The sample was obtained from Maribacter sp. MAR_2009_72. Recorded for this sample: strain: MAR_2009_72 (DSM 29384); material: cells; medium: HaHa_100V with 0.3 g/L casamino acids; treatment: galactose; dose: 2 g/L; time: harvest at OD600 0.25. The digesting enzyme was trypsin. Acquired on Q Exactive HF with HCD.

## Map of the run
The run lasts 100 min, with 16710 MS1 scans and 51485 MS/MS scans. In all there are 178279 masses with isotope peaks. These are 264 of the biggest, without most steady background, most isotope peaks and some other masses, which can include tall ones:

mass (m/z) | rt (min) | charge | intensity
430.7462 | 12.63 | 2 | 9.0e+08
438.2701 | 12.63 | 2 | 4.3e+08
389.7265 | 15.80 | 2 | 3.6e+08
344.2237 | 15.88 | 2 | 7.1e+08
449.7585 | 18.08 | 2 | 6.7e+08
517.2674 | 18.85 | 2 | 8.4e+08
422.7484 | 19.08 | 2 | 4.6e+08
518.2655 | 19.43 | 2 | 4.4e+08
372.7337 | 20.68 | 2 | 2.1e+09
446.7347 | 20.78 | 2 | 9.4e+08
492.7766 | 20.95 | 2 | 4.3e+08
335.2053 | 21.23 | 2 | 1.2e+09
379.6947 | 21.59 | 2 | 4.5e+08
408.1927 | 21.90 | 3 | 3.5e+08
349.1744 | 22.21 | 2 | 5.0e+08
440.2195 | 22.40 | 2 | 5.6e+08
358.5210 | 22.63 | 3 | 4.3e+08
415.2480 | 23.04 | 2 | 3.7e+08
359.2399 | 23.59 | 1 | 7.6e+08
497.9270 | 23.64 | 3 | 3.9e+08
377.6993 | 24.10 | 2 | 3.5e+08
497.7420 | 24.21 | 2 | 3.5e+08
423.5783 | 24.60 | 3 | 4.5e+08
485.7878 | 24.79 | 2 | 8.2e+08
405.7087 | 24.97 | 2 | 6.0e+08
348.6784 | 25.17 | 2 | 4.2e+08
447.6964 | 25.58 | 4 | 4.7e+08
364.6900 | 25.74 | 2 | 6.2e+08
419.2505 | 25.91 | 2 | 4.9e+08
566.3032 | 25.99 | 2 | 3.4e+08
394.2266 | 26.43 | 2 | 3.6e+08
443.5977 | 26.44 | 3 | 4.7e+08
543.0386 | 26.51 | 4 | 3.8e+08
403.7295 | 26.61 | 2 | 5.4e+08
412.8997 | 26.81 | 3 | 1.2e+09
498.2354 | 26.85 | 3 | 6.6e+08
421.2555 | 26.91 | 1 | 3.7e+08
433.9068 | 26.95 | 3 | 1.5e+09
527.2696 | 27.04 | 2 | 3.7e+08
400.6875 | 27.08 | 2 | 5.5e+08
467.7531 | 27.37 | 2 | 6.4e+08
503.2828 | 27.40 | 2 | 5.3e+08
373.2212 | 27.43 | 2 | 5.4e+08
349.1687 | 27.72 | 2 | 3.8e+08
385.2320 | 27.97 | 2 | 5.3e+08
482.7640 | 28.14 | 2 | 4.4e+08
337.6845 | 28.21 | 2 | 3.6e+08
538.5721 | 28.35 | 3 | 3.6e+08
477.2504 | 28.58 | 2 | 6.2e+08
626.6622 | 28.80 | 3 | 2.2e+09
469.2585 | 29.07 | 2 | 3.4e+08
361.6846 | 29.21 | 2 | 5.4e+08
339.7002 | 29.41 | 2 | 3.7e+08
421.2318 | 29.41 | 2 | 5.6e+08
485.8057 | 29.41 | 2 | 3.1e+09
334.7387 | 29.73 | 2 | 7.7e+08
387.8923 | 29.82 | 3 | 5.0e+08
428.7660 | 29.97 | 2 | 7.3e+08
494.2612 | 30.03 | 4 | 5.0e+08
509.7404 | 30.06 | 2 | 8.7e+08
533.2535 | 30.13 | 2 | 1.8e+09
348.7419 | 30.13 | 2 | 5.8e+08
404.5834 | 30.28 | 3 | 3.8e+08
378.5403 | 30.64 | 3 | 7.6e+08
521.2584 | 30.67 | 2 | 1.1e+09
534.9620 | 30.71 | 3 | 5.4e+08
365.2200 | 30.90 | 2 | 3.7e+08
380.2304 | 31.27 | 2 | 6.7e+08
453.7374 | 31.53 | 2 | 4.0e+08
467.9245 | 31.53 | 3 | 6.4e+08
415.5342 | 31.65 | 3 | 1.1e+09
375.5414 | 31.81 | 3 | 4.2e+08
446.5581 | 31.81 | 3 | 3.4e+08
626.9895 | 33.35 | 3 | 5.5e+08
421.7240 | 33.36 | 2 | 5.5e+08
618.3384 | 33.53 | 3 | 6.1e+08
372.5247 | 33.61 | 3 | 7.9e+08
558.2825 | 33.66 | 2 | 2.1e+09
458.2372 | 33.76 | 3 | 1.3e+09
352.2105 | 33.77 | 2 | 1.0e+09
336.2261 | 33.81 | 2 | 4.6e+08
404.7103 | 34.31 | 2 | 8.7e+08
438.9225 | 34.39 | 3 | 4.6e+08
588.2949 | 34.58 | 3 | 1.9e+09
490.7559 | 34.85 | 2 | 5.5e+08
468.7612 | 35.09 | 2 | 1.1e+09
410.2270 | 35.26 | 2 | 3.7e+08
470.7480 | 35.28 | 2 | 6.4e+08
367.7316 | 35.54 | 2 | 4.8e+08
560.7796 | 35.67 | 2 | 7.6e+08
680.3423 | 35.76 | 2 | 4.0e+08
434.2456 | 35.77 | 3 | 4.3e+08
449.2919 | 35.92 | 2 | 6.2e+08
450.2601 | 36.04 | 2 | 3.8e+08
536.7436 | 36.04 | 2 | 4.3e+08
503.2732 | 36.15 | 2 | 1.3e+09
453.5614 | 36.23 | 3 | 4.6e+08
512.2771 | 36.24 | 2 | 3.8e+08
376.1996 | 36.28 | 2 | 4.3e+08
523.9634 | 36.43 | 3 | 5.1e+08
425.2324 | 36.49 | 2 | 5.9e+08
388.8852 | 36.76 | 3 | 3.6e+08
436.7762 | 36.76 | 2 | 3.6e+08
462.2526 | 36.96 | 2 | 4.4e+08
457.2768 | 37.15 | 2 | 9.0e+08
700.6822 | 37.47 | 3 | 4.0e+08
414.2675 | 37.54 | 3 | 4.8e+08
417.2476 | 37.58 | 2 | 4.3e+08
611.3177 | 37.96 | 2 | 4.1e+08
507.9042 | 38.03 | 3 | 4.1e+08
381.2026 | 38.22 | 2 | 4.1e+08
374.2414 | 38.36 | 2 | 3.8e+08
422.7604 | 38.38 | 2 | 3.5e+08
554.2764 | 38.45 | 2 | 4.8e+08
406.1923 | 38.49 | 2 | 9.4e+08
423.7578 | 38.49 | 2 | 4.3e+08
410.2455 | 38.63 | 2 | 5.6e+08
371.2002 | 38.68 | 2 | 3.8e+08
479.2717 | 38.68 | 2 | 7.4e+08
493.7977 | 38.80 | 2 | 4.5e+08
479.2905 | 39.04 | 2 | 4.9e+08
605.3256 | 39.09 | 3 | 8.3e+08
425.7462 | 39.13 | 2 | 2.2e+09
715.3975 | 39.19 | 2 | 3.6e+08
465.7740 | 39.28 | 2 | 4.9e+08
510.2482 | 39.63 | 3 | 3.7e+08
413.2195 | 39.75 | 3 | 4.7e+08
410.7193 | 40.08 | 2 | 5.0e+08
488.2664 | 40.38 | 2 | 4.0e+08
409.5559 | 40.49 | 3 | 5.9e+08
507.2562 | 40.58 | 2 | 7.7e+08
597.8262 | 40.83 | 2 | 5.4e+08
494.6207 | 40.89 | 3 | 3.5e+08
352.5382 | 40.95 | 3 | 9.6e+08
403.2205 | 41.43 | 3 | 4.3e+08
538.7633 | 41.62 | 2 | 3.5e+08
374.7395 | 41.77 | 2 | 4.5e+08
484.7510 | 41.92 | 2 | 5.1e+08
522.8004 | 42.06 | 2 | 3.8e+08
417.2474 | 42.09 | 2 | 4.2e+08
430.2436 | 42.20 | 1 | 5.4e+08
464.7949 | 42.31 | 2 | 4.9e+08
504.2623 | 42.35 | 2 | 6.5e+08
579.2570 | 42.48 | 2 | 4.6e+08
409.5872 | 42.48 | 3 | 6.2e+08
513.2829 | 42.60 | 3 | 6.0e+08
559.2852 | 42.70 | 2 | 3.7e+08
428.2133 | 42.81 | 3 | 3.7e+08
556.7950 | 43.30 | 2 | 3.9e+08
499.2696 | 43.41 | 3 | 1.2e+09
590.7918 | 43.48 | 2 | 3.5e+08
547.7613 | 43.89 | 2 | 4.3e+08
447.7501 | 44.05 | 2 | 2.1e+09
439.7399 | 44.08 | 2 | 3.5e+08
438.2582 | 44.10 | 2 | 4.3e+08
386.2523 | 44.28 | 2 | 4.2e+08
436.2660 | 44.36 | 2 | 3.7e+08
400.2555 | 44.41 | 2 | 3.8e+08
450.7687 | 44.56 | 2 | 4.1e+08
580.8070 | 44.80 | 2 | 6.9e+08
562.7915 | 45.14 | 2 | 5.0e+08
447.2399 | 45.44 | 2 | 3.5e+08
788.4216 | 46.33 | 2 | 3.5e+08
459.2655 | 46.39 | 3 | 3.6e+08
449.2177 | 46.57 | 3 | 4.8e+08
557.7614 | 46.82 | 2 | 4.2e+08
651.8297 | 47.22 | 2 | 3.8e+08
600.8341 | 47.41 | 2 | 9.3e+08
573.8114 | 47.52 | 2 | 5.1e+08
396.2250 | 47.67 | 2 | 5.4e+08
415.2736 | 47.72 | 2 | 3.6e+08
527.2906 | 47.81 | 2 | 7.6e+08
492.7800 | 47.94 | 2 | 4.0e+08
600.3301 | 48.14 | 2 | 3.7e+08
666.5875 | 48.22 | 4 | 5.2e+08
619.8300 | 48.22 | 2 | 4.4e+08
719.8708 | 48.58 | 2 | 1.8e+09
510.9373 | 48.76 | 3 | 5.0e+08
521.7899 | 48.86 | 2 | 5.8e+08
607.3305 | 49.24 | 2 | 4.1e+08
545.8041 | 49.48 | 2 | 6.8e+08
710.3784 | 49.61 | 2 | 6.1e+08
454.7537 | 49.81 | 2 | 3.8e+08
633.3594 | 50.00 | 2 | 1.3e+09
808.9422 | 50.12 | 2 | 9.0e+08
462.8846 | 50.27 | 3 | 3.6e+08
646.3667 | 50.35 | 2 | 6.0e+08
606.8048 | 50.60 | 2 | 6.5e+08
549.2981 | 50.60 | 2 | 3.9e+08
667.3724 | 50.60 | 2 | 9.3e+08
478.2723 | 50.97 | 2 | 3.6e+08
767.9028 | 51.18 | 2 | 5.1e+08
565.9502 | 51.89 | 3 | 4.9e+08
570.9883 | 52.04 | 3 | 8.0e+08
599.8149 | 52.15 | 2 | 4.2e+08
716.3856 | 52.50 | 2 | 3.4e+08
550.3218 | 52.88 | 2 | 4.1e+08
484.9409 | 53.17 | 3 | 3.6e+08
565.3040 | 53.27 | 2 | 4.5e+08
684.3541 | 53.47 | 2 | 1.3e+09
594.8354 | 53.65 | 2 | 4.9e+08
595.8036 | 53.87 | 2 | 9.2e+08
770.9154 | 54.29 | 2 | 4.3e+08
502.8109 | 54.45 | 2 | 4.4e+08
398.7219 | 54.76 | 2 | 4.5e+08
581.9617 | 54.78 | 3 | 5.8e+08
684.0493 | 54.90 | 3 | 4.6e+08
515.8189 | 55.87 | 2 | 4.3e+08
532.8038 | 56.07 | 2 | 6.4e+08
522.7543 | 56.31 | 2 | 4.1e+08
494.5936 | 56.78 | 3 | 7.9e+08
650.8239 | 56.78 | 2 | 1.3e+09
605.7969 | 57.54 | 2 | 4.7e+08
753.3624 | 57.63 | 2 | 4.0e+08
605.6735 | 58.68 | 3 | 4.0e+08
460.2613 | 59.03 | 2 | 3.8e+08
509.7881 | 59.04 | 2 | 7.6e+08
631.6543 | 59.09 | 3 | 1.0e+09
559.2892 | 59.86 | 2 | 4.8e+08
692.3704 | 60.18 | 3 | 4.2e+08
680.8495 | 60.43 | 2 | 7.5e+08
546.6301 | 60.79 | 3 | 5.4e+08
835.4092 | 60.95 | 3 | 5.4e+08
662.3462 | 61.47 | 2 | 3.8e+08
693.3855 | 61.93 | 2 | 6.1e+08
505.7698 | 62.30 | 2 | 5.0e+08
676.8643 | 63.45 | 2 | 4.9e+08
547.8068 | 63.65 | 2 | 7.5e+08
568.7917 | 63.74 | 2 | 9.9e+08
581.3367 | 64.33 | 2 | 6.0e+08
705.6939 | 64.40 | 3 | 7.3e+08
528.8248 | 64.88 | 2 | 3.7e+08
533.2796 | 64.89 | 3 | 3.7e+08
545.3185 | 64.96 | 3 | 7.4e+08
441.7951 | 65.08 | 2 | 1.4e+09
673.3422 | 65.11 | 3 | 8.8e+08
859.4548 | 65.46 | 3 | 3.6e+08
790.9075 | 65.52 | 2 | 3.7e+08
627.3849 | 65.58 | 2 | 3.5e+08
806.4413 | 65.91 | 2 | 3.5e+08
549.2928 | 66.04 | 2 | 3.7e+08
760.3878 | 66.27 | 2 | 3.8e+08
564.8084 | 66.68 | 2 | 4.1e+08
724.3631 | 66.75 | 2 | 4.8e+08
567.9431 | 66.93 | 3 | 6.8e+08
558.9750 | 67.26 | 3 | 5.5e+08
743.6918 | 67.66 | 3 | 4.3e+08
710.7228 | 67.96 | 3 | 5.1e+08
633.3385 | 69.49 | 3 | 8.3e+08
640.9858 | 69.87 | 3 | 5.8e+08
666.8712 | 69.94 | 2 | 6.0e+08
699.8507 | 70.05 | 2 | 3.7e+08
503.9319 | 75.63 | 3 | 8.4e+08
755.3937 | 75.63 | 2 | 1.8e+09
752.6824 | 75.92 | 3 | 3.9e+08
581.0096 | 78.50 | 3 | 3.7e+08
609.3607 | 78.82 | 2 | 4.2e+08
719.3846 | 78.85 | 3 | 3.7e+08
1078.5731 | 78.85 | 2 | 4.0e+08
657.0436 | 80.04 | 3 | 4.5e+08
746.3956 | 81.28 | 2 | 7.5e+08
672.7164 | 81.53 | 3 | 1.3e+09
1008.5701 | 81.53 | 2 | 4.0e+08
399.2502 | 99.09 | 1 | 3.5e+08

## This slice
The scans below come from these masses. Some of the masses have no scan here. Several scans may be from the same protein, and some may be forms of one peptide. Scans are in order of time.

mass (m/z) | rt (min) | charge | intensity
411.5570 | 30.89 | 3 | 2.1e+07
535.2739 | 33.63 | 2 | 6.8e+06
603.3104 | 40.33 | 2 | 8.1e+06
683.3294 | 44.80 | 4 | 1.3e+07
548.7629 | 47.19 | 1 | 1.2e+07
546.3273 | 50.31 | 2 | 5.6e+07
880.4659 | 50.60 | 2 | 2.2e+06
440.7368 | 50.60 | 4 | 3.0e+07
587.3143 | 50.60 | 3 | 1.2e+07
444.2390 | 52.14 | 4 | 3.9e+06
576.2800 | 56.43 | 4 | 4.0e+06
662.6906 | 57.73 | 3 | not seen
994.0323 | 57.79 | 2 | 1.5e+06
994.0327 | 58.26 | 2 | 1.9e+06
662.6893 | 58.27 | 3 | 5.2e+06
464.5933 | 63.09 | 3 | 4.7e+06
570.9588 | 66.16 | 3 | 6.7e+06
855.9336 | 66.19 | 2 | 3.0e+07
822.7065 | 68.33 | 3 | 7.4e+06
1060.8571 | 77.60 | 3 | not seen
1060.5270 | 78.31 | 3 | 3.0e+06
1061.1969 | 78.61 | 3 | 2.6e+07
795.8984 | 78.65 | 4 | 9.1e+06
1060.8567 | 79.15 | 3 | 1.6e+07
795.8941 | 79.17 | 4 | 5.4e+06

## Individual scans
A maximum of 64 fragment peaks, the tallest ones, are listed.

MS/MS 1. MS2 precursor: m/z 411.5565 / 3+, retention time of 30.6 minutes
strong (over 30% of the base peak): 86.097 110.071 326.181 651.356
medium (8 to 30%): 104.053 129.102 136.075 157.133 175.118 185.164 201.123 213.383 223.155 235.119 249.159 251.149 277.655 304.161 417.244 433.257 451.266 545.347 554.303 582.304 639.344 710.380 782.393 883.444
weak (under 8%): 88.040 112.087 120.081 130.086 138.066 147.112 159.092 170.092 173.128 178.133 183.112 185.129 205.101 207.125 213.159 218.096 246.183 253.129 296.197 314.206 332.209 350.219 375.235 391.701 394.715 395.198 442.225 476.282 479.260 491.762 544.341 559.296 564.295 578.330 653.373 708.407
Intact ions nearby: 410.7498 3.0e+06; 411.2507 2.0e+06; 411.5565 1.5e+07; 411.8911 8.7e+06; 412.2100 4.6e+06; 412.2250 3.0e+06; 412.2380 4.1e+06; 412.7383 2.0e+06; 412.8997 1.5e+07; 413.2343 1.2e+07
Ion assignments:
- imm(L/I), 86.097
- imm(M), 104.053
- imm(H), 110.071
- imm(R-NH3), 112.087
- int(VT-CO), 173.128
- y1, 175.118
- int(VT-H2O), 183.112
- int(LV-CO), 185.164
- int(VT), 201.123
- int(PH-CO), 207.125
- int(LV), 213.159
- a2, 223.155
- int(PH), 235.119
- b2, 251.149
- y4^2+, 277.655
- int(LVT-H2O), 296.197
- y2, 304.161
- int(LVT), 314.206
- y5^2+, 326.181
- b3-H2O, 332.209
- b3, 350.219
- y6^2+, 391.701
- y3, 417.244
- b4-H2O, 433.257
- y7^2+, 442.225
- b4, 451.266
- y8^2+, 491.762
- y4, 554.303
- b5-H2O, 564.295
- b5, 582.304
- y5, 651.356
- y6, 782.393
- y7, 883.444
Peptide: HLVTMPHIER (prob. 99%)
Protein: Phosphoribosylformylglycinamidine synthase (purL, A0ABY0U8C0, Maribacter dokdonensis)

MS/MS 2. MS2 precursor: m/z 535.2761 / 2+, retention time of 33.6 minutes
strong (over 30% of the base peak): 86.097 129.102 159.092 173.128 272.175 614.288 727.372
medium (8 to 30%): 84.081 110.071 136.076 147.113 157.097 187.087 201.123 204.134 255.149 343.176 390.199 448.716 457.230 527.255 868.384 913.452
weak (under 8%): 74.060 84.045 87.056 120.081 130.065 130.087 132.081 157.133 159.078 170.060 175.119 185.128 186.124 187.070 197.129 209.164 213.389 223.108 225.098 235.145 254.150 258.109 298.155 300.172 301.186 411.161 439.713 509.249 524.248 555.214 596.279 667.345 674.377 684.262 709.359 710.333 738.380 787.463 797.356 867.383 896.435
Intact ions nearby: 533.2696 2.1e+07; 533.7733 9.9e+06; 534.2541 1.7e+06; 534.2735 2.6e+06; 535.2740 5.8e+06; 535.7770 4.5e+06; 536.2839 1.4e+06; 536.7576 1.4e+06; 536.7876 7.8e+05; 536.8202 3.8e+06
Ion assignments:
- imm(E-H2O), 84.045
- imm(K-NH3), 84.081
- imm(L/I), 86.097
- imm(H), 110.071
- a2, 129.102
- y1-NH3, 130.087
- y1, 147.113
- b2, 157.097
- int(GE-CO), 159.078
- imm(W), 159.092
- int(IS-CO), 173.128
- y2-H2O, 186.124
- int(GE), 187.070
- int(IS), 201.123
- y2, 204.134
- int(SH), 225.098
- int(WI-CO), 272.175
- int(WI), 300.172
- b3, 343.176
- y4, 390.199
- int(SHGE), 411.161
- y8-NH3^2+, 448.716
- y8^2+, 457.230
- y5-H2O, 509.249
- y5, 527.255
- y6-H2O, 596.279
- y6, 614.288
- y7-H2O, 709.359
- y7, 727.372
- y8, 913.452
Peptide: GVWISHGEGK (prob. 99%)
Protein: Phosphoribosylformylglycinamidine synthase (purL, A0ABY0U8C0, Maribacter dokdonensis)

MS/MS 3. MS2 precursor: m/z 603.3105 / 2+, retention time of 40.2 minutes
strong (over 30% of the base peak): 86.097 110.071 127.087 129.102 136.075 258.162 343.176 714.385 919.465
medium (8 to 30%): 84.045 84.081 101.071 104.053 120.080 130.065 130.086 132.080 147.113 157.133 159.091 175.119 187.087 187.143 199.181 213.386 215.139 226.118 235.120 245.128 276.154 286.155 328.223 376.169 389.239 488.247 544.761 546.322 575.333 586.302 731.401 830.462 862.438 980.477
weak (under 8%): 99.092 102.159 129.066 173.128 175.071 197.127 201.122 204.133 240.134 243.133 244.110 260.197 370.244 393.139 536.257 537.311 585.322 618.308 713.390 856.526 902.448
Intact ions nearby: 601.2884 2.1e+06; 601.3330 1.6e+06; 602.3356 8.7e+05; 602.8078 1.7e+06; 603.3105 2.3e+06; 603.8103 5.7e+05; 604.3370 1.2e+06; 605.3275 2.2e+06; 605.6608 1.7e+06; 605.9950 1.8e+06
Ion assignments:
- imm(Q-NH3), 84.045
- imm(K-NH3), 84.081
- imm(L/I), 86.097
- imm(Q), 101.071
- imm(M), 104.053
- y1-H2O, 129.102
- y1-NH3, 130.086
- y1, 147.113
- imm(W), 159.091
- int(WG), 244.110
- a2, 258.162
- y2, 260.197
- b2, 286.155
- b3, 343.176
- y3-H2O, 370.244
- y10-NH3^2+, 544.761
- y5, 546.322
- y7-H2O, 713.390
- y7, 731.401
- y8, 862.438
- y9, 919.465
Peptide: VWGMQGGTQLK with an M+1 precursor (prob. 99%)

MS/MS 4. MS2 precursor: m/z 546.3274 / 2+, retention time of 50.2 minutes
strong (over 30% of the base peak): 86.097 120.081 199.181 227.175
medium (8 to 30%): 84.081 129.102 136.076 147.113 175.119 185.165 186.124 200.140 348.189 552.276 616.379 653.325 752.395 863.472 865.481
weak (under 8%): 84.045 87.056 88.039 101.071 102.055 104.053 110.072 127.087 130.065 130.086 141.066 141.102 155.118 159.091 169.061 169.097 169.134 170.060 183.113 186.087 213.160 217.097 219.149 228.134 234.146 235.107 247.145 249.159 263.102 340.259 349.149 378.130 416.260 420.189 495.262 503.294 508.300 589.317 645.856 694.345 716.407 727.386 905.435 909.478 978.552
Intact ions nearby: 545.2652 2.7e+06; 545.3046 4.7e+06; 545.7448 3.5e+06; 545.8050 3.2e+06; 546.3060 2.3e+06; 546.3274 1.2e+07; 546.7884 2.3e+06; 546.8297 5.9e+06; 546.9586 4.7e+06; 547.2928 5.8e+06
Ion assignments:
- imm(K-NH3), 84.081
- imm(L/I), 86.097
- imm(N), 87.056
- imm(F), 120.081
- y1-H2O, 129.102
- y1-NH3, 130.086
- y1, 147.113
- int(IV-CO), 185.165
- a2, 199.181
- int(IV), 213.160
- b2, 227.175
- y2, 234.146
- b3, 340.259
- y3, 348.189
- int(FNS), 349.149
- int(TGFN), 420.189
- y4, 495.262
- y5, 552.276
- y6, 653.325
- y7, 752.395
- y8, 865.481
- y9, 978.552
Peptide: ILIVTGFNSK (prob. 99%)

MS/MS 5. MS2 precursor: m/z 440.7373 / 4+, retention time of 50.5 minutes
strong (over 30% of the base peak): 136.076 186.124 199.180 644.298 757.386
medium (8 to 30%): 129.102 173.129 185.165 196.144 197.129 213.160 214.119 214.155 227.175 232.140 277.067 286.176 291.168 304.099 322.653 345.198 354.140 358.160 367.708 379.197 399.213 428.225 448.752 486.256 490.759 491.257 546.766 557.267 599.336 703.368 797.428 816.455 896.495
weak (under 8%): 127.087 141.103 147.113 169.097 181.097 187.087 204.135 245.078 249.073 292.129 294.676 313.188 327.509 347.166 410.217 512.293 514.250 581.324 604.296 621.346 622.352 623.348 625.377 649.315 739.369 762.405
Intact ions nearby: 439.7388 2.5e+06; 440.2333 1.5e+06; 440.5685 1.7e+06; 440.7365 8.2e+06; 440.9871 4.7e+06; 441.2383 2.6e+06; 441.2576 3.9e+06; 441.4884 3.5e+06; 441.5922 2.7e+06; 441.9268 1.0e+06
Ion assignments:
- y1-H2O, 129.102
- imm(Y), 136.076
- y1, 147.113
- y2-H2O, 186.124
- int(II-CO), 199.180
- y2, 204.135
- int(II), 227.175
- int(DE), 245.078
- y3, 291.168
- int(YQ), 292.129
- y6^2+, 322.653
- int(SEH), 354.140
- int(DEL), 358.160
- y7^2+, 379.197
- y4-H2O, 410.217
- y4, 428.225
- b4, 486.256
- y9-H2O^2+, 490.759
- y9-NH3^2+, 491.257
- y5, 557.267
- b5-H2O, 581.324
- b5, 599.336
- y6, 644.298
- y7-H2O, 739.369
- y7, 757.386
- b6, 762.405
Peptide: LKDELYQIISEHSGK (prob. 99%)

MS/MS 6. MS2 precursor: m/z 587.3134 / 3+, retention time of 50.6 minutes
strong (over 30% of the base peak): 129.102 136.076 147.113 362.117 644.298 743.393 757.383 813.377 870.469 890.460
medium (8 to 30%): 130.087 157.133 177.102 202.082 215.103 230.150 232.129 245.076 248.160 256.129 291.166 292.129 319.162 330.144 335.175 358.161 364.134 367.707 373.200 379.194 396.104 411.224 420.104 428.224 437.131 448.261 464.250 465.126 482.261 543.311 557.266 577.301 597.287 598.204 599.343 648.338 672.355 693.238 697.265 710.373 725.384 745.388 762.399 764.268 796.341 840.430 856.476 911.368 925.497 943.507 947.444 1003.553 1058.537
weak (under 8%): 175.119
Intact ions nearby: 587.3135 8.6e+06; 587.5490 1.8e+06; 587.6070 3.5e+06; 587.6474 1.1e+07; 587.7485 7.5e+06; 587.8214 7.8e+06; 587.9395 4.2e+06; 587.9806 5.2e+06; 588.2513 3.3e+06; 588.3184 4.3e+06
The same neutral mass as scan 5, at another charge and at about the same time. Shared peaks include that scan's b6, y1, y3, y4, y5, y6, y7 and y7^2+.
Ion assignments:
- y1-H2O, 129.102
- y1-NH3, 130.087
- imm(Y), 136.076
- y1, 147.113
- y3, 291.166
- int(DEL), 358.161
- y7^2+, 379.194
- y4, 428.224
- y5, 557.266
- b5, 599.343
- y6, 644.298
- y7, 757.383
- b6, 762.399
- y8, 870.469
- b7, 890.460
- b8, 1003.553
Peptide: LKDELYQIISEHSGK (prob. 99%)

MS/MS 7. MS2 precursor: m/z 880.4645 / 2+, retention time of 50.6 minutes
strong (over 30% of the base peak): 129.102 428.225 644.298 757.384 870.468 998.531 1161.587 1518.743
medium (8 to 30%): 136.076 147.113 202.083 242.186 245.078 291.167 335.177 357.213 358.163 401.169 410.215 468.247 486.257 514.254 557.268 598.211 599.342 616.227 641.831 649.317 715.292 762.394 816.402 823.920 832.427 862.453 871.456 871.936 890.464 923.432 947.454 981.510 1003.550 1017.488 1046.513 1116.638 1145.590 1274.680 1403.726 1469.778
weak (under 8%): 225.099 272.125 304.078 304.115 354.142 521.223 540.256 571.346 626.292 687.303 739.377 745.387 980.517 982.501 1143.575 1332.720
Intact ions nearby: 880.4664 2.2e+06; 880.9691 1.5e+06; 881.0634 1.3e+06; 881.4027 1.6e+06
Same neutral mass as scan 6, in a different charge state and at about the same time. The peaks in common include scan 6's b8, y1, y3, y4, y5, y6, y7 and y8.
Ion assignments:
- y1-H2O, 129.102
- imm(Y), 136.076
- y1, 147.113
- int(HS), 225.099
- b2, 242.186
- int(DE), 245.078
- y3, 291.167
- int(SEH), 354.142
- b3, 357.213
- int(DEL), 358.163
- y4-H2O, 410.215
- y4, 428.225
- b4-H2O, 468.247
- b4, 486.257
- int(DELY), 521.223
- y5, 557.268
- a5, 571.346
- b5, 599.342
- y6-H2O, 626.292
- y6, 644.298
- y7-H2O, 739.377
- b6-NH3, 745.387
- y7, 757.384
- b6, 762.394
- y14^2+, 823.920
- y8, 870.468
- prec-H2O^2+, 871.456
- b7, 890.464
- y9-H2O, 980.517
- y9-NH3, 981.510
- y9, 998.531
- b8, 1003.550
- b9, 1116.638
- y10-H2O, 1143.575
- y10, 1161.587
- y11, 1274.680
- b11, 1332.720
- y12, 1403.726
- b12, 1469.778
- y13, 1518.743
Peptide: LKDELYQIISEHSGK (prob. 99%)

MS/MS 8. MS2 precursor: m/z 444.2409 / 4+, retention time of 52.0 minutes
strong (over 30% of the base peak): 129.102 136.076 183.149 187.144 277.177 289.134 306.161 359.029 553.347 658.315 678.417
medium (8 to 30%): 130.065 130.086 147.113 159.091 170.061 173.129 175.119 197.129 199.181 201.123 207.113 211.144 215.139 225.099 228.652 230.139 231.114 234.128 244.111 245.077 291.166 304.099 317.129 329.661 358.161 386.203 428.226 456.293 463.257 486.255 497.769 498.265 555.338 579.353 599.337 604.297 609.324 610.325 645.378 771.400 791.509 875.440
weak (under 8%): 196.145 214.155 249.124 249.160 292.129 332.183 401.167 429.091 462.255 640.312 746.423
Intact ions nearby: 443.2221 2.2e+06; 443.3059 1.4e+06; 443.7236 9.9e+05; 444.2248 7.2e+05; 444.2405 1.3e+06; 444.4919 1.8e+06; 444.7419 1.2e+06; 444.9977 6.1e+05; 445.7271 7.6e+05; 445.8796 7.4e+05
Against scan 5, the neutral mass is about 14.01 Da heavier. Recurring here: scan 5's b4, b5, y1, y3 and y4. Shifted by that mass, divided by the ion's charge: scan 5's y6 to 658.315, y6^2+ to 329.661, y7 to 771.400, y7^2+ to 386.203.
Ion assignments:
- y1-H2O, 129.102
- y1-NH3, 130.086
- imm(Y), 136.076
- y1, 147.113
- y3, 291.166
- y6^2+, 329.661
- int(DEL), 358.161
- y7^2+, 386.203
- y4, 428.226
- b4, 486.255
- y9-H2O^2+, 497.769
- y9-NH3^2+, 498.265
- b5, 599.337
- y6, 658.315
- y7, 771.400
Peptide: LKDELYQIISE(+14.02)HSGK (prob. 90%)

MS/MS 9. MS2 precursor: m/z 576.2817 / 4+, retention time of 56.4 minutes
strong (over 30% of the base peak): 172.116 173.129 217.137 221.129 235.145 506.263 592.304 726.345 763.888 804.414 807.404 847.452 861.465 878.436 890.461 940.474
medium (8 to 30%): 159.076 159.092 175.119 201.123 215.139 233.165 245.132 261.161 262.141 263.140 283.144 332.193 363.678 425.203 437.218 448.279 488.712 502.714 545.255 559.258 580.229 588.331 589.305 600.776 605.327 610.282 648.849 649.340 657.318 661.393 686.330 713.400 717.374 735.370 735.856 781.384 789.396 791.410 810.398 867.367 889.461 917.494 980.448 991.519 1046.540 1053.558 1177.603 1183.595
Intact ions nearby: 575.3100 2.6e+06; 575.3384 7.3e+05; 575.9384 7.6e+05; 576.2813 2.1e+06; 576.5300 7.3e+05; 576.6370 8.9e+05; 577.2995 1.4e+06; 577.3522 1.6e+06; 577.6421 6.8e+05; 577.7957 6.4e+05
Ion assignments:
- a2, 217.137
- b2, 245.132
- y2, 262.141
- y6^2+, 363.678
- y3, 425.203
- y18^3+, 686.330
- y6, 726.345
- y8, 940.474
- y9, 1053.558
Peptide: MIASLHDDNNHITIPGFYDK with an M+1 precursor (prob. 85%)

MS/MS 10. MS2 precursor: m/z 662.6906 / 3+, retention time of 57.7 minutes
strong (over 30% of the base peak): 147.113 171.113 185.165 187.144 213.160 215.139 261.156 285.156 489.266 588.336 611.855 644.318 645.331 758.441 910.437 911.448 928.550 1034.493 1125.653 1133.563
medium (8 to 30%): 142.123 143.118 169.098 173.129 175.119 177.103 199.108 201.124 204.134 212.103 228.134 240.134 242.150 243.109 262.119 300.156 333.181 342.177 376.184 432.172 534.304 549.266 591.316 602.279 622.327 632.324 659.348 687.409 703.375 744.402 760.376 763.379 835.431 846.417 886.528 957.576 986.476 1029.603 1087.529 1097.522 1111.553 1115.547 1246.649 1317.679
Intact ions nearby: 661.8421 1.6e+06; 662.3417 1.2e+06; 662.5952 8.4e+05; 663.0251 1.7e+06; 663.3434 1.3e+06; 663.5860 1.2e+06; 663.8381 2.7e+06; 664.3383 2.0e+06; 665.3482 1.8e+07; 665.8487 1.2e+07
Ion assignments:
- y1, 147.113
- a2, 187.144
- b2, 215.139
- int(GIA), 242.150
- y2, 261.156
- int(NIN), 342.177
- y3, 376.184
- y4, 489.266
- y5, 588.336
- y17^3+, 591.316
- b6, 602.279
- y6, 687.409
- y7, 758.441
- y9, 928.550
- y10, 1029.603
- b11-H2O, 1097.522
- b11, 1115.547
Peptide: LTSDANINQTGIAVVLDNK (prob. 99%)

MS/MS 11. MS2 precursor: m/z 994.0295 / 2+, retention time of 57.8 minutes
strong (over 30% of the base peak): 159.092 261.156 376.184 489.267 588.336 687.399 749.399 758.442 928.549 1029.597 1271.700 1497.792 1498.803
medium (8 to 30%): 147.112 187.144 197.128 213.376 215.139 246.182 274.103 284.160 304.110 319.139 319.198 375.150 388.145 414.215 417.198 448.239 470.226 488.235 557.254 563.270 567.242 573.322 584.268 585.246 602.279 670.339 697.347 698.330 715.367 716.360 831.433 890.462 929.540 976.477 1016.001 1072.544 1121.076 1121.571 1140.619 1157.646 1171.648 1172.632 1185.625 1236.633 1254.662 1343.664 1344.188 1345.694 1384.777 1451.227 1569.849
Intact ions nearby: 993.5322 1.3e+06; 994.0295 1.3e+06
Ion assignments:
- y1, 147.112
- a2, 187.144
- b2-H2O, 197.128
- b2, 215.139
- y2, 261.156
- int(SDA), 274.103
- b3-H2O, 284.160
- int(TSDA), 375.150
- y3, 376.184
- int(SDAN), 388.145
- b4, 417.198
- b5-H2O, 470.226
- b5, 488.235
- y4, 489.267
- b6-H2O, 584.268
- b6-NH3, 585.246
- y5, 588.336
- b6, 602.279
- y6, 687.399
- b7-H2O, 697.347
- b7-NH3, 698.330
- b7, 715.367
- y7, 758.442
- y9, 928.549
- y10, 1029.597
- y11-NH3, 1140.619
- y11, 1157.646
- y12-NH3, 1254.662
- y12, 1271.700
- y13, 1384.777
- b15, 1497.792
- y14, 1498.803
- y15, 1569.849
Peptide: LTSDANINQTGIAVVLDNK with an M+1 precursor (prob. 99%)

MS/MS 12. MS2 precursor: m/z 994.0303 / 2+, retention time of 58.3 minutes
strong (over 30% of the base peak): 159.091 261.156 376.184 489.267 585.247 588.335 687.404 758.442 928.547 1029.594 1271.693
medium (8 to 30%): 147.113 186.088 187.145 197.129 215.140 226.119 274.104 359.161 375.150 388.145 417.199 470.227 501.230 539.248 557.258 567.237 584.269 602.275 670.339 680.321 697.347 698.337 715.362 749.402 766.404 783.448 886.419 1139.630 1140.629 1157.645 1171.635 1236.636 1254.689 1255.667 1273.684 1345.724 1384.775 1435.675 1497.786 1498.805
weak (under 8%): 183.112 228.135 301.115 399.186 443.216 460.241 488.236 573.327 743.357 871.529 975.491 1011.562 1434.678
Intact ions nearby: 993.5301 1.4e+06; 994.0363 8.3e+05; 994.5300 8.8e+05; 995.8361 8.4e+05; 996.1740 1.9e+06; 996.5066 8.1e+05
Ion assignments:
- y1, 147.113
- int(AN), 186.088
- a2, 187.145
- b2-H2O, 197.129
- b2, 215.140
- int(NI), 228.135
- y2, 261.156
- int(SDA), 274.104
- int(DAN), 301.115
- y3-NH3, 359.161
- int(TSDA), 375.150
- y3, 376.184
- int(SDAN), 388.145
- b4-H2O, 399.186
- b4, 417.199
- a5, 460.241
- b5-H2O, 470.227
- b5, 488.236
- y4, 489.267
- b6-H2O, 584.269
- b6-NH3, 585.247
- y5, 588.335
- b6, 602.275
- y6, 687.404
- b7-H2O, 697.347
- b7-NH3, 698.337
- b7, 715.362
- y7, 758.442
- y8, 871.529
- y9, 928.547
- y10, 1029.594
- y11-H2O, 1139.630
- y11-NH3, 1140.629
- y11, 1157.645
- y12, 1271.693
- y13, 1384.775
- b15, 1497.786
Peptide: LTSDANINQTGIAVVLDNK with an M+1 precursor (prob. 99%)

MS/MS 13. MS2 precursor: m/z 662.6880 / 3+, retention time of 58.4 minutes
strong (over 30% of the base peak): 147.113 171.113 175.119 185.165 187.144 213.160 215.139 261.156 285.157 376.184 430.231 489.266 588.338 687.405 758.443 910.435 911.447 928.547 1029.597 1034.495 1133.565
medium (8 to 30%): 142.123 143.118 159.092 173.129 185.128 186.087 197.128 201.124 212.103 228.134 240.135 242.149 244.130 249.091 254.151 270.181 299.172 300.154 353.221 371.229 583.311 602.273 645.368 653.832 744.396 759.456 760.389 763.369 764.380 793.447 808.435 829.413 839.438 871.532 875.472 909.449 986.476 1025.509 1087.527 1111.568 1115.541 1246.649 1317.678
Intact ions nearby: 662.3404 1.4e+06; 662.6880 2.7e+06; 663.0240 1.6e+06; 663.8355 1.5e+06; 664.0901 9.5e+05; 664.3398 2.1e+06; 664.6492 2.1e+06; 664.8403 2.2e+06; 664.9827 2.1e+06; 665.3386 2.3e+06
Same precursor as scan 10. Shared peaks include that scan's y2, y3, y4, y5, y6, y7, y9 and y10.
Ion assignments:
- y1, 147.113
- a2, 187.144
- b2-H2O, 197.128
- b2, 215.139
- int(GIA), 242.149
- y2-NH3, 244.130
- y2, 261.156
- int(AVV), 270.181
- int(ANI), 299.172
- y3, 376.184
- y4, 489.266
- y5, 588.338
- b6, 602.273
- y6, 687.405
- y7, 758.443
- b8, 829.413
- y8, 871.532
- y9, 928.547
- y10, 1029.597
- b11, 1115.541
Peptide: LTSDANINQTGIAVVLDNK (prob. 99%)

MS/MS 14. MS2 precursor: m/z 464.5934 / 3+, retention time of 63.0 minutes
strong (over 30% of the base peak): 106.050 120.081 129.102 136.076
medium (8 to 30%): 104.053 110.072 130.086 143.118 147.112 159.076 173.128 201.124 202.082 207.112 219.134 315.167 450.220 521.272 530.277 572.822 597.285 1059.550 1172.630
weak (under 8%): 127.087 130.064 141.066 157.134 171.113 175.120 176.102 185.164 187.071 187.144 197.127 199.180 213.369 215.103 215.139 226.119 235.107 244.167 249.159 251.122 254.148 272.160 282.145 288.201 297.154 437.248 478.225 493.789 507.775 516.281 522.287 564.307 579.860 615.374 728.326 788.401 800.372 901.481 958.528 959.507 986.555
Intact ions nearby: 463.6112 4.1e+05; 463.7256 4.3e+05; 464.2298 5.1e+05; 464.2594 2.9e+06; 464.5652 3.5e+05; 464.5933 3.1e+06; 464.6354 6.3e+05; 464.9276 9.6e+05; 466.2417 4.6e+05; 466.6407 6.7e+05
Ion assignments:
- imm(M), 104.053
- y1, 106.050
- a2, 159.076
- b2, 187.071
- y2-H2O, 201.124
- y2, 219.134
- int(LTG-H2O), 254.148
- int(LTG), 272.160
- b3-H2O, 297.154
- b3, 315.167
- b10-H2O^2+, 521.272
- b10^2+, 530.277
- b7, 788.401
- b8, 901.481
- b10, 1059.550
- b11, 1172.630
Peptide: ADKMKDVLTGLLS with an M+1 precursor (prob. 99%)

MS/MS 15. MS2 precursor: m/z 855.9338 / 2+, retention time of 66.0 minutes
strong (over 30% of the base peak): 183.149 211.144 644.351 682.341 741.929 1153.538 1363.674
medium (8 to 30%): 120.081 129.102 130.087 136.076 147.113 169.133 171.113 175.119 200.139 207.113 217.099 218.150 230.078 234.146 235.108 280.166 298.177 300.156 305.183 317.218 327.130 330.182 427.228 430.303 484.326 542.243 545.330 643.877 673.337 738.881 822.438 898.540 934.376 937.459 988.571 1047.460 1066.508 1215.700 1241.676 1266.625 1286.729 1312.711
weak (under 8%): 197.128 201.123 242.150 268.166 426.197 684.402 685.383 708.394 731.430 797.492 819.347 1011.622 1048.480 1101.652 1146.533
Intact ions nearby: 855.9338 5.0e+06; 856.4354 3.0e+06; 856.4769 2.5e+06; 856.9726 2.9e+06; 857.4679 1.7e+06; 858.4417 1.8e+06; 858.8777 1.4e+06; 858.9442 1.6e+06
Ion assignments:
- imm(F), 120.081
- y1-H2O, 129.102
- y1-NH3, 130.087
- imm(Y), 136.076
- y1, 147.113
- int(VA), 171.113
- int(LP-CO), 183.149
- y2-H2O, 200.139
- y2-NH3, 201.123
- a2, 207.113
- int(LP), 211.144
- b2-H2O, 217.099
- y2, 218.150
- int(DN), 230.078
- b2, 235.108
- int(SLP-H2O), 280.166
- int(SLP), 298.177
- y3, 317.218
- b3-H2O, 330.182
- y4, 430.303
- int(PLSED), 542.243
- y5, 545.330
- y12-H2O^2+, 673.337
- y12^2+, 682.341
- y6, 708.394
- y13^2+, 738.881
- y7, 822.438
- y8, 937.459
- y9, 1066.508
- y10, 1153.538
- y11, 1266.625
- y12, 1363.674
Peptide: FSLPLSEDNYDIVAK (prob. 99%)
Protein: Phosphoribosylformylglycinamidine synthase (purL, A0ABY0U8C0, Maribacter dokdonensis)

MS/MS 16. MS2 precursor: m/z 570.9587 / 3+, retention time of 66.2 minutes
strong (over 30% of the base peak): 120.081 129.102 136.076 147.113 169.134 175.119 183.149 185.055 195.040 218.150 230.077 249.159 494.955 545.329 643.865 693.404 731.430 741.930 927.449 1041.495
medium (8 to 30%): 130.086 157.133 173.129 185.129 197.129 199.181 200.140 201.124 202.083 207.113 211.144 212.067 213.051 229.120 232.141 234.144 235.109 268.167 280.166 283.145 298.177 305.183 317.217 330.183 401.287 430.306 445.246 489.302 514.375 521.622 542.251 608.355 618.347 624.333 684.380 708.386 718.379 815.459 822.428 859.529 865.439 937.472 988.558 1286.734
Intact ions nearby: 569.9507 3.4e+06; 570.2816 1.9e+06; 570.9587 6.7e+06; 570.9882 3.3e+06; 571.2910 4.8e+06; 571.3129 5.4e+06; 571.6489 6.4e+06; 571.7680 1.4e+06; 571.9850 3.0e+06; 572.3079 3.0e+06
The same neutral mass as scan 15, at another charge and at about the same time. Recurring here: that scan's y1, y2, y3, y4, y5, y6, y7 and y8.
Ion assignments:
- imm(F), 120.081
- y1-H2O, 129.102
- y1-NH3, 130.086
- imm(Y), 136.076
- y1, 147.113
- y2-H2O, 200.140
- y2-NH3, 201.124
- a2, 207.113
- y2, 218.150
- b2, 235.109
- int(SLP-H2O), 280.166
- int(SLP), 298.177
- y3, 317.217
- b3-H2O, 330.183
- y4, 430.306
- b4, 445.246
- y5, 545.329
- y6, 708.386
- y7, 822.428
- y8, 937.472
Peptide: FSLPLSEDNYDIVAK (prob. 99%)
Protein: Phosphoribosylformylglycinamidine synthase (purL, A0ABY0U8C0, Maribacter dokdonensis)
Probably mixed in: DNPVANIEKLEALASK [z=3] - b2 230.077, y2 234.144, y3 305.183, y5 489.302, y6 618.347, y7 731.430, y8 859.529, y12 1286.734

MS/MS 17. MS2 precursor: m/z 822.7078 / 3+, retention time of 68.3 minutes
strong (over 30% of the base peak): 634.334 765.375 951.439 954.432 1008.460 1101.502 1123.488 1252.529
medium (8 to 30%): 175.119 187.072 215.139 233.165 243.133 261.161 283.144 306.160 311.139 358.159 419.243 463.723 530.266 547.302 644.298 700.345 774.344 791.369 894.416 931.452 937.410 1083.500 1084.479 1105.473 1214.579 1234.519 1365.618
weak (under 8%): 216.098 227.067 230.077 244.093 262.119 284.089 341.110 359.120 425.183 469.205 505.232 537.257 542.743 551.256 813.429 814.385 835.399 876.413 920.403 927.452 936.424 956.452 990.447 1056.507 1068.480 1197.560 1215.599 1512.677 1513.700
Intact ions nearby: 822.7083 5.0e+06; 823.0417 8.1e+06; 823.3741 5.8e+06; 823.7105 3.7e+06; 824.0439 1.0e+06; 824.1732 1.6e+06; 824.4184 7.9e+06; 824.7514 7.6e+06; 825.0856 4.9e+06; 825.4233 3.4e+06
Ion assignments: no ion series assigned
Peptide: unassigned

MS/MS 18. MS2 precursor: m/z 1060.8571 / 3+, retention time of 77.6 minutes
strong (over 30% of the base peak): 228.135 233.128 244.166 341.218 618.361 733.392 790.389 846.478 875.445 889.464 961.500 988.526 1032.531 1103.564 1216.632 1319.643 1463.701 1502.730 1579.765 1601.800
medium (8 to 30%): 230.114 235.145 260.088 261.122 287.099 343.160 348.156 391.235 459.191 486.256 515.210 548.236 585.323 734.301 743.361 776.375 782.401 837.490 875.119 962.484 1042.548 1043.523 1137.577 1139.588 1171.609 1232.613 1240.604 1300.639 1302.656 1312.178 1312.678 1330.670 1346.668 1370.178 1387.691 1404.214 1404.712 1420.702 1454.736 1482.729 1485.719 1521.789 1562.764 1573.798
Ion assignments:
- int(LN), 228.135
- int(PY-CO), 233.128
- a2, 235.145
- y2, 244.166
- int(PY), 261.122
- int(NGD), 287.099
- int(DLN), 343.160
- int(PYS), 348.156
- y3, 391.235
- b8-NH3^2+, 486.256
- int(PYSEA), 548.236
- y5, 618.361
- y6, 733.392
- b13-NH3^2+, 743.361
- b6, 776.375
- y14^2+, 790.389
- y7, 846.478
- b7, 889.464
- y8, 961.500
- b8, 988.526
- y9, 1032.531
- b9, 1103.564
- b10, 1216.632
- y11, 1232.613
- b11-H2O, 1312.678
- y12, 1319.643
- b11, 1330.670
- b12, 1387.691
- y13, 1482.729
- b13-NH3, 1485.719
- b13, 1502.730
- y14-NH3, 1562.764
- a14, 1573.798
- y14, 1579.765
- b14, 1601.800
Peptide: VYTFQHLVDLNGDVPYSEAADIN(+0.98)NLFPK (prob. 95%)

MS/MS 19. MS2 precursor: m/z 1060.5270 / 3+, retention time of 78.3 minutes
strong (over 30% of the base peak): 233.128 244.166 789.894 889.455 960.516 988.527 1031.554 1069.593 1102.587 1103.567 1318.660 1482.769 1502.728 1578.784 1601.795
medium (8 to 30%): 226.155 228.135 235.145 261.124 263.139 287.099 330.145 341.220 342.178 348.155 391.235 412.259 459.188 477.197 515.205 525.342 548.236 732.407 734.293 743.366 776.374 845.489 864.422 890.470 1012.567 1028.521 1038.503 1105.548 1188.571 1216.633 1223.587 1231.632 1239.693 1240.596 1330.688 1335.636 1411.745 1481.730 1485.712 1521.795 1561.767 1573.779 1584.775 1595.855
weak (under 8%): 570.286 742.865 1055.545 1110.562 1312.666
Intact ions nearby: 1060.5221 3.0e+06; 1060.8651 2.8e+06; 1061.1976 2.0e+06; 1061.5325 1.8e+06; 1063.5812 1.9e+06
Relative to scan 18, this peptide measures about 0.99 Da lighter. Recurring here: scan 18's b7, b8, b10, b11, b13, b14, y2 and y3. Moved by the same mass: scan 18's y6 to 732.407, y7 to 845.489, y8 to 960.516, y9 to 1031.554, y11 to 1231.632.
Ion assignments:
- y2-H2O, 226.155
- int(LN), 228.135
- int(PY-CO), 233.128
- a2, 235.145
- y2, 244.166
- int(PY), 261.124
- b2, 263.139
- int(NGD), 287.099
- int(PYS-H2O), 330.145
- int(INN), 342.178
- int(PYS), 348.155
- y3, 391.235
- int(PYSE), 477.197
- int(PYSEA), 548.236
- y6, 732.407
- b13-H2O^2+, 742.865
- b13-H2O^2+ isotope, 743.366
- b6, 776.374
- y14^2+, 789.894
- y7, 845.489
- b7, 889.455
- y8, 960.516
- b8, 988.527
- y9, 1031.554
- y10, 1102.587
- b10, 1216.633
- y11, 1231.632
- b11-H2O, 1312.666
- y12, 1318.660
- b11, 1330.688
- y13, 1481.730
- b13-NH3, 1485.712
- b13, 1502.728
- y14-NH3, 1561.767
- y14, 1578.784
- b14-NH3, 1584.775
- b14, 1601.795
Peptide: VYTFQHLVDLNGDVPYSEAADINNLFPK (prob. 99%)

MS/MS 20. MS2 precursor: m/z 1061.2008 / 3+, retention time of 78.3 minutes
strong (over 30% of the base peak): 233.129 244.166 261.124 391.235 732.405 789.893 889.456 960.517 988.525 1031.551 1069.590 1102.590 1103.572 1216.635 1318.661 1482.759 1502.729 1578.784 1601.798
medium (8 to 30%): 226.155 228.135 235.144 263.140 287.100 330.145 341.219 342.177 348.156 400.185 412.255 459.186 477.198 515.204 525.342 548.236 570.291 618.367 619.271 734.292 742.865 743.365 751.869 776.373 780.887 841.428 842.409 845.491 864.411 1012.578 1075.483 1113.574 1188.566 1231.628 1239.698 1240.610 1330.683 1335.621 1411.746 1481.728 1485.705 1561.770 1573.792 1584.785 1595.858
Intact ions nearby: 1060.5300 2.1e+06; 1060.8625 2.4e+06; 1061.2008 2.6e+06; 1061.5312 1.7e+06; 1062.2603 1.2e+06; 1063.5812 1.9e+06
Ion assignments:
- y2-H2O, 226.155
- int(LN), 228.135
- int(PY-CO), 233.129
- a2, 235.144
- y2, 244.166
- int(PY), 261.124
- b2, 263.140
- int(NGD), 287.100
- int(PYS-H2O), 330.145
- int(INN), 342.177
- int(PYS), 348.156
- y3, 391.235
- int(DLNG), 400.185
- int(PYSE), 477.198
- int(PYSEA), 548.236
- y5, 618.367
- int(PYSEAA), 619.271
- y6, 732.405
- b13-H2O^2+, 742.865
- b13-H2O^2+ isotope, 743.365
- b13^2+, 751.869
- b6, 776.373
- y14-H2O^2+, 780.887
- y14^2+, 789.893
- y7, 845.491
- b7, 889.456
- y8, 960.517
- b8, 988.525
- y9, 1031.551
- y10, 1102.590
- b10, 1216.635
- y11, 1231.628
- y12, 1318.661
- b11, 1330.683
- y13, 1481.728
- b13-NH3, 1485.705
- b13, 1502.729
- y14, 1578.784
- b14-NH3, 1584.785
- b14, 1601.798
Peptide: VYTFQHLVDLNGDVPYSEAADINNLFPK with an M+2 precursor (prob. 99%)

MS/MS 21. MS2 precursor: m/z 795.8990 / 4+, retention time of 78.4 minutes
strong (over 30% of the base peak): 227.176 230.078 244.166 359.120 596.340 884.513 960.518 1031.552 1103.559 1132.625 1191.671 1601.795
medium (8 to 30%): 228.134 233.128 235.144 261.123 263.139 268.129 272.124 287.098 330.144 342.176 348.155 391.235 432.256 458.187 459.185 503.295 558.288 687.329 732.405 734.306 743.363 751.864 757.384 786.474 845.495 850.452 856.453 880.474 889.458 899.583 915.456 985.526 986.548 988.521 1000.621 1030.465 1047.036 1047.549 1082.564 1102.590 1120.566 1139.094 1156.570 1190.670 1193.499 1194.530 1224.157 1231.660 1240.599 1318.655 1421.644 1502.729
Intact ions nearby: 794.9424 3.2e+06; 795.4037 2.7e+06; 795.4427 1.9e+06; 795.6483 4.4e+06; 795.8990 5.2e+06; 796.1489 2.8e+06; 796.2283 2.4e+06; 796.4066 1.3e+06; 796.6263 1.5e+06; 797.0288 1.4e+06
Ion assignments:
- a2, 235.144
- y2, 244.166
- b2, 263.139
- int(GDV), 272.124
- int(NGD), 287.098
- int(PYS-H2O), 330.144
- int(INN), 342.176
- int(PYS), 348.155
- y3, 391.235
- y6, 732.405
- b13^2+, 751.864
- y7, 845.495
- b7, 889.458
- y8, 960.518
- b8, 988.521
- y9, 1031.552
- y10, 1102.590
- b9, 1103.559
- y12, 1318.655
- b13, 1502.729
- b14, 1601.795
Peptide: VYTFQHLVDLNGDVPYSEAADINNLFPK with an M+1 precursor (prob. 99%)

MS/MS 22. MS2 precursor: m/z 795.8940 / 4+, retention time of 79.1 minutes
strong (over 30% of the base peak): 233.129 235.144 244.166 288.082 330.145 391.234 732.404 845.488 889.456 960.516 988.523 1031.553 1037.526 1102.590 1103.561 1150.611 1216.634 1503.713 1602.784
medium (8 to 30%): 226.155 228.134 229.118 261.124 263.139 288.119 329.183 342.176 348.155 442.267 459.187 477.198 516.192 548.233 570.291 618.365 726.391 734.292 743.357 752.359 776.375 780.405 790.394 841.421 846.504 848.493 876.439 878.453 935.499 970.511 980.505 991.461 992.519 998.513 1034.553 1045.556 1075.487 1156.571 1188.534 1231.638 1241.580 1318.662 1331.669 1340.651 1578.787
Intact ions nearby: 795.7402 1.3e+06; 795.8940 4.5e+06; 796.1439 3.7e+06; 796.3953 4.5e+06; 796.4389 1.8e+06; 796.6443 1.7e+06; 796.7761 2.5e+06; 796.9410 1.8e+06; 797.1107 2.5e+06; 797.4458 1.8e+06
Same neutral mass as scan 18, in a different charge state. A modification may sit on another residue here, which would move the fragments between the two sites. Shared peaks include that scan's b6, b7, b8, b9, b10, y2, y3 and y5.
Ion assignments:
- y2-H2O, 226.155
- int(IN), 228.134
- int(DL), 229.118
- int(PY-CO), 233.129
- a2, 235.144
- y2, 244.166
- int(PY), 261.124
- b2, 263.139
- int(N(+0.98)GD), 288.082
- int(SEA), 288.119
- int(PYS-H2O), 330.145
- int(INN), 342.176
- int(PYS), 348.155
- y3, 391.234
- int(PYSE), 477.198
- int(PYSEA), 548.233
- y5, 618.365
- y6, 732.404
- b13-H2O^2+, 743.357
- b13^2+, 752.359
- b6, 776.375
- b15-H2O^2+, 841.421
- y7, 845.488
- b7, 889.456
- y8, 960.516
- b8-H2O, 970.511
- b8, 988.523
- y9, 1031.553
- y10, 1102.590
- b9, 1103.561
- b10, 1216.634
- y11, 1231.638
- y12, 1318.662
- b11, 1331.669
- b13, 1503.713
- y14, 1578.787
- b14, 1602.784
Peptide: VYTFQHLVDLN(+0.98)GDVPYSEAADINNLFPK (prob. 95%)

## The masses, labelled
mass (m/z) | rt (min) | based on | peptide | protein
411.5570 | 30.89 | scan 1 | HLVTMPHIER | purL
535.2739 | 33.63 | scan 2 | GVWISHGEGK | purL
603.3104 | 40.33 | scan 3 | VWGMQGGTQLK with an M+1 precursor | -
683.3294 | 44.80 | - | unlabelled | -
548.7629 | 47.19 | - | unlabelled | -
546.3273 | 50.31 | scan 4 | ILIVTGFNSK | -
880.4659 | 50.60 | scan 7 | LKDELYQIISEHSGK | -
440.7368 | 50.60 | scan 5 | LKDELYQIISEHSGK | -
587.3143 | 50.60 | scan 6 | LKDELYQIISEHSGK | -
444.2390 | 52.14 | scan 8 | LKDELYQIISE(+14.02)HSGK | -
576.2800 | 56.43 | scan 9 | MIASLHDDNNHITIPGFYDK with an M+1 precursor | -
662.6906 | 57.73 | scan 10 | LTSDANINQTGIAVVLDNK | -
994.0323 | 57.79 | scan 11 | LTSDANINQTGIAVVLDNK with an M+1 precursor | -
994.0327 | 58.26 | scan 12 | LTSDANINQTGIAVVLDNK with an M+1 precursor | -
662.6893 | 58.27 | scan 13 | LTSDANINQTGIAVVLDNK | -
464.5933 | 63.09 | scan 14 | ADKMKDVLTGLLS with an M+1 precursor | -
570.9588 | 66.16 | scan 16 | FSLPLSEDNYDIVAK | purL
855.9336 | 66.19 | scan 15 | FSLPLSEDNYDIVAK | purL
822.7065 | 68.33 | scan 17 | unlabelled | -
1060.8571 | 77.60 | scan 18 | VYTFQHLVDLNGDVPYSEAADIN(+0.98)NLFPK | -
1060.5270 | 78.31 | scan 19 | VYTFQHLVDLNGDVPYSEAADINNLFPK | -
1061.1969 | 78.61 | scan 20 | VYTFQHLVDLNGDVPYSEAADINNLFPK with an M+2 precursor | -
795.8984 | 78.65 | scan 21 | VYTFQHLVDLNGDVPYSEAADINNLFPK with an M+1 precursor | -
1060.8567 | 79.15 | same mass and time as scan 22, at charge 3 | VYTFQHLVDLN(+0.98)GDVPYSEAADINNLFPK | -
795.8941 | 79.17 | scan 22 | VYTFQHLVDLN(+0.98)GDVPYSEAADINNLFPK | -

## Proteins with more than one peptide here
- Scans 1, 2, 15 and 16: 3 peptides of Phosphoribosylformylglycinamidine synthase (purL, A0ABY0U8C0, Maribacter dokdonensis). These scans cover residues 1144-1168 and 1195-1204 of its 1240 residues.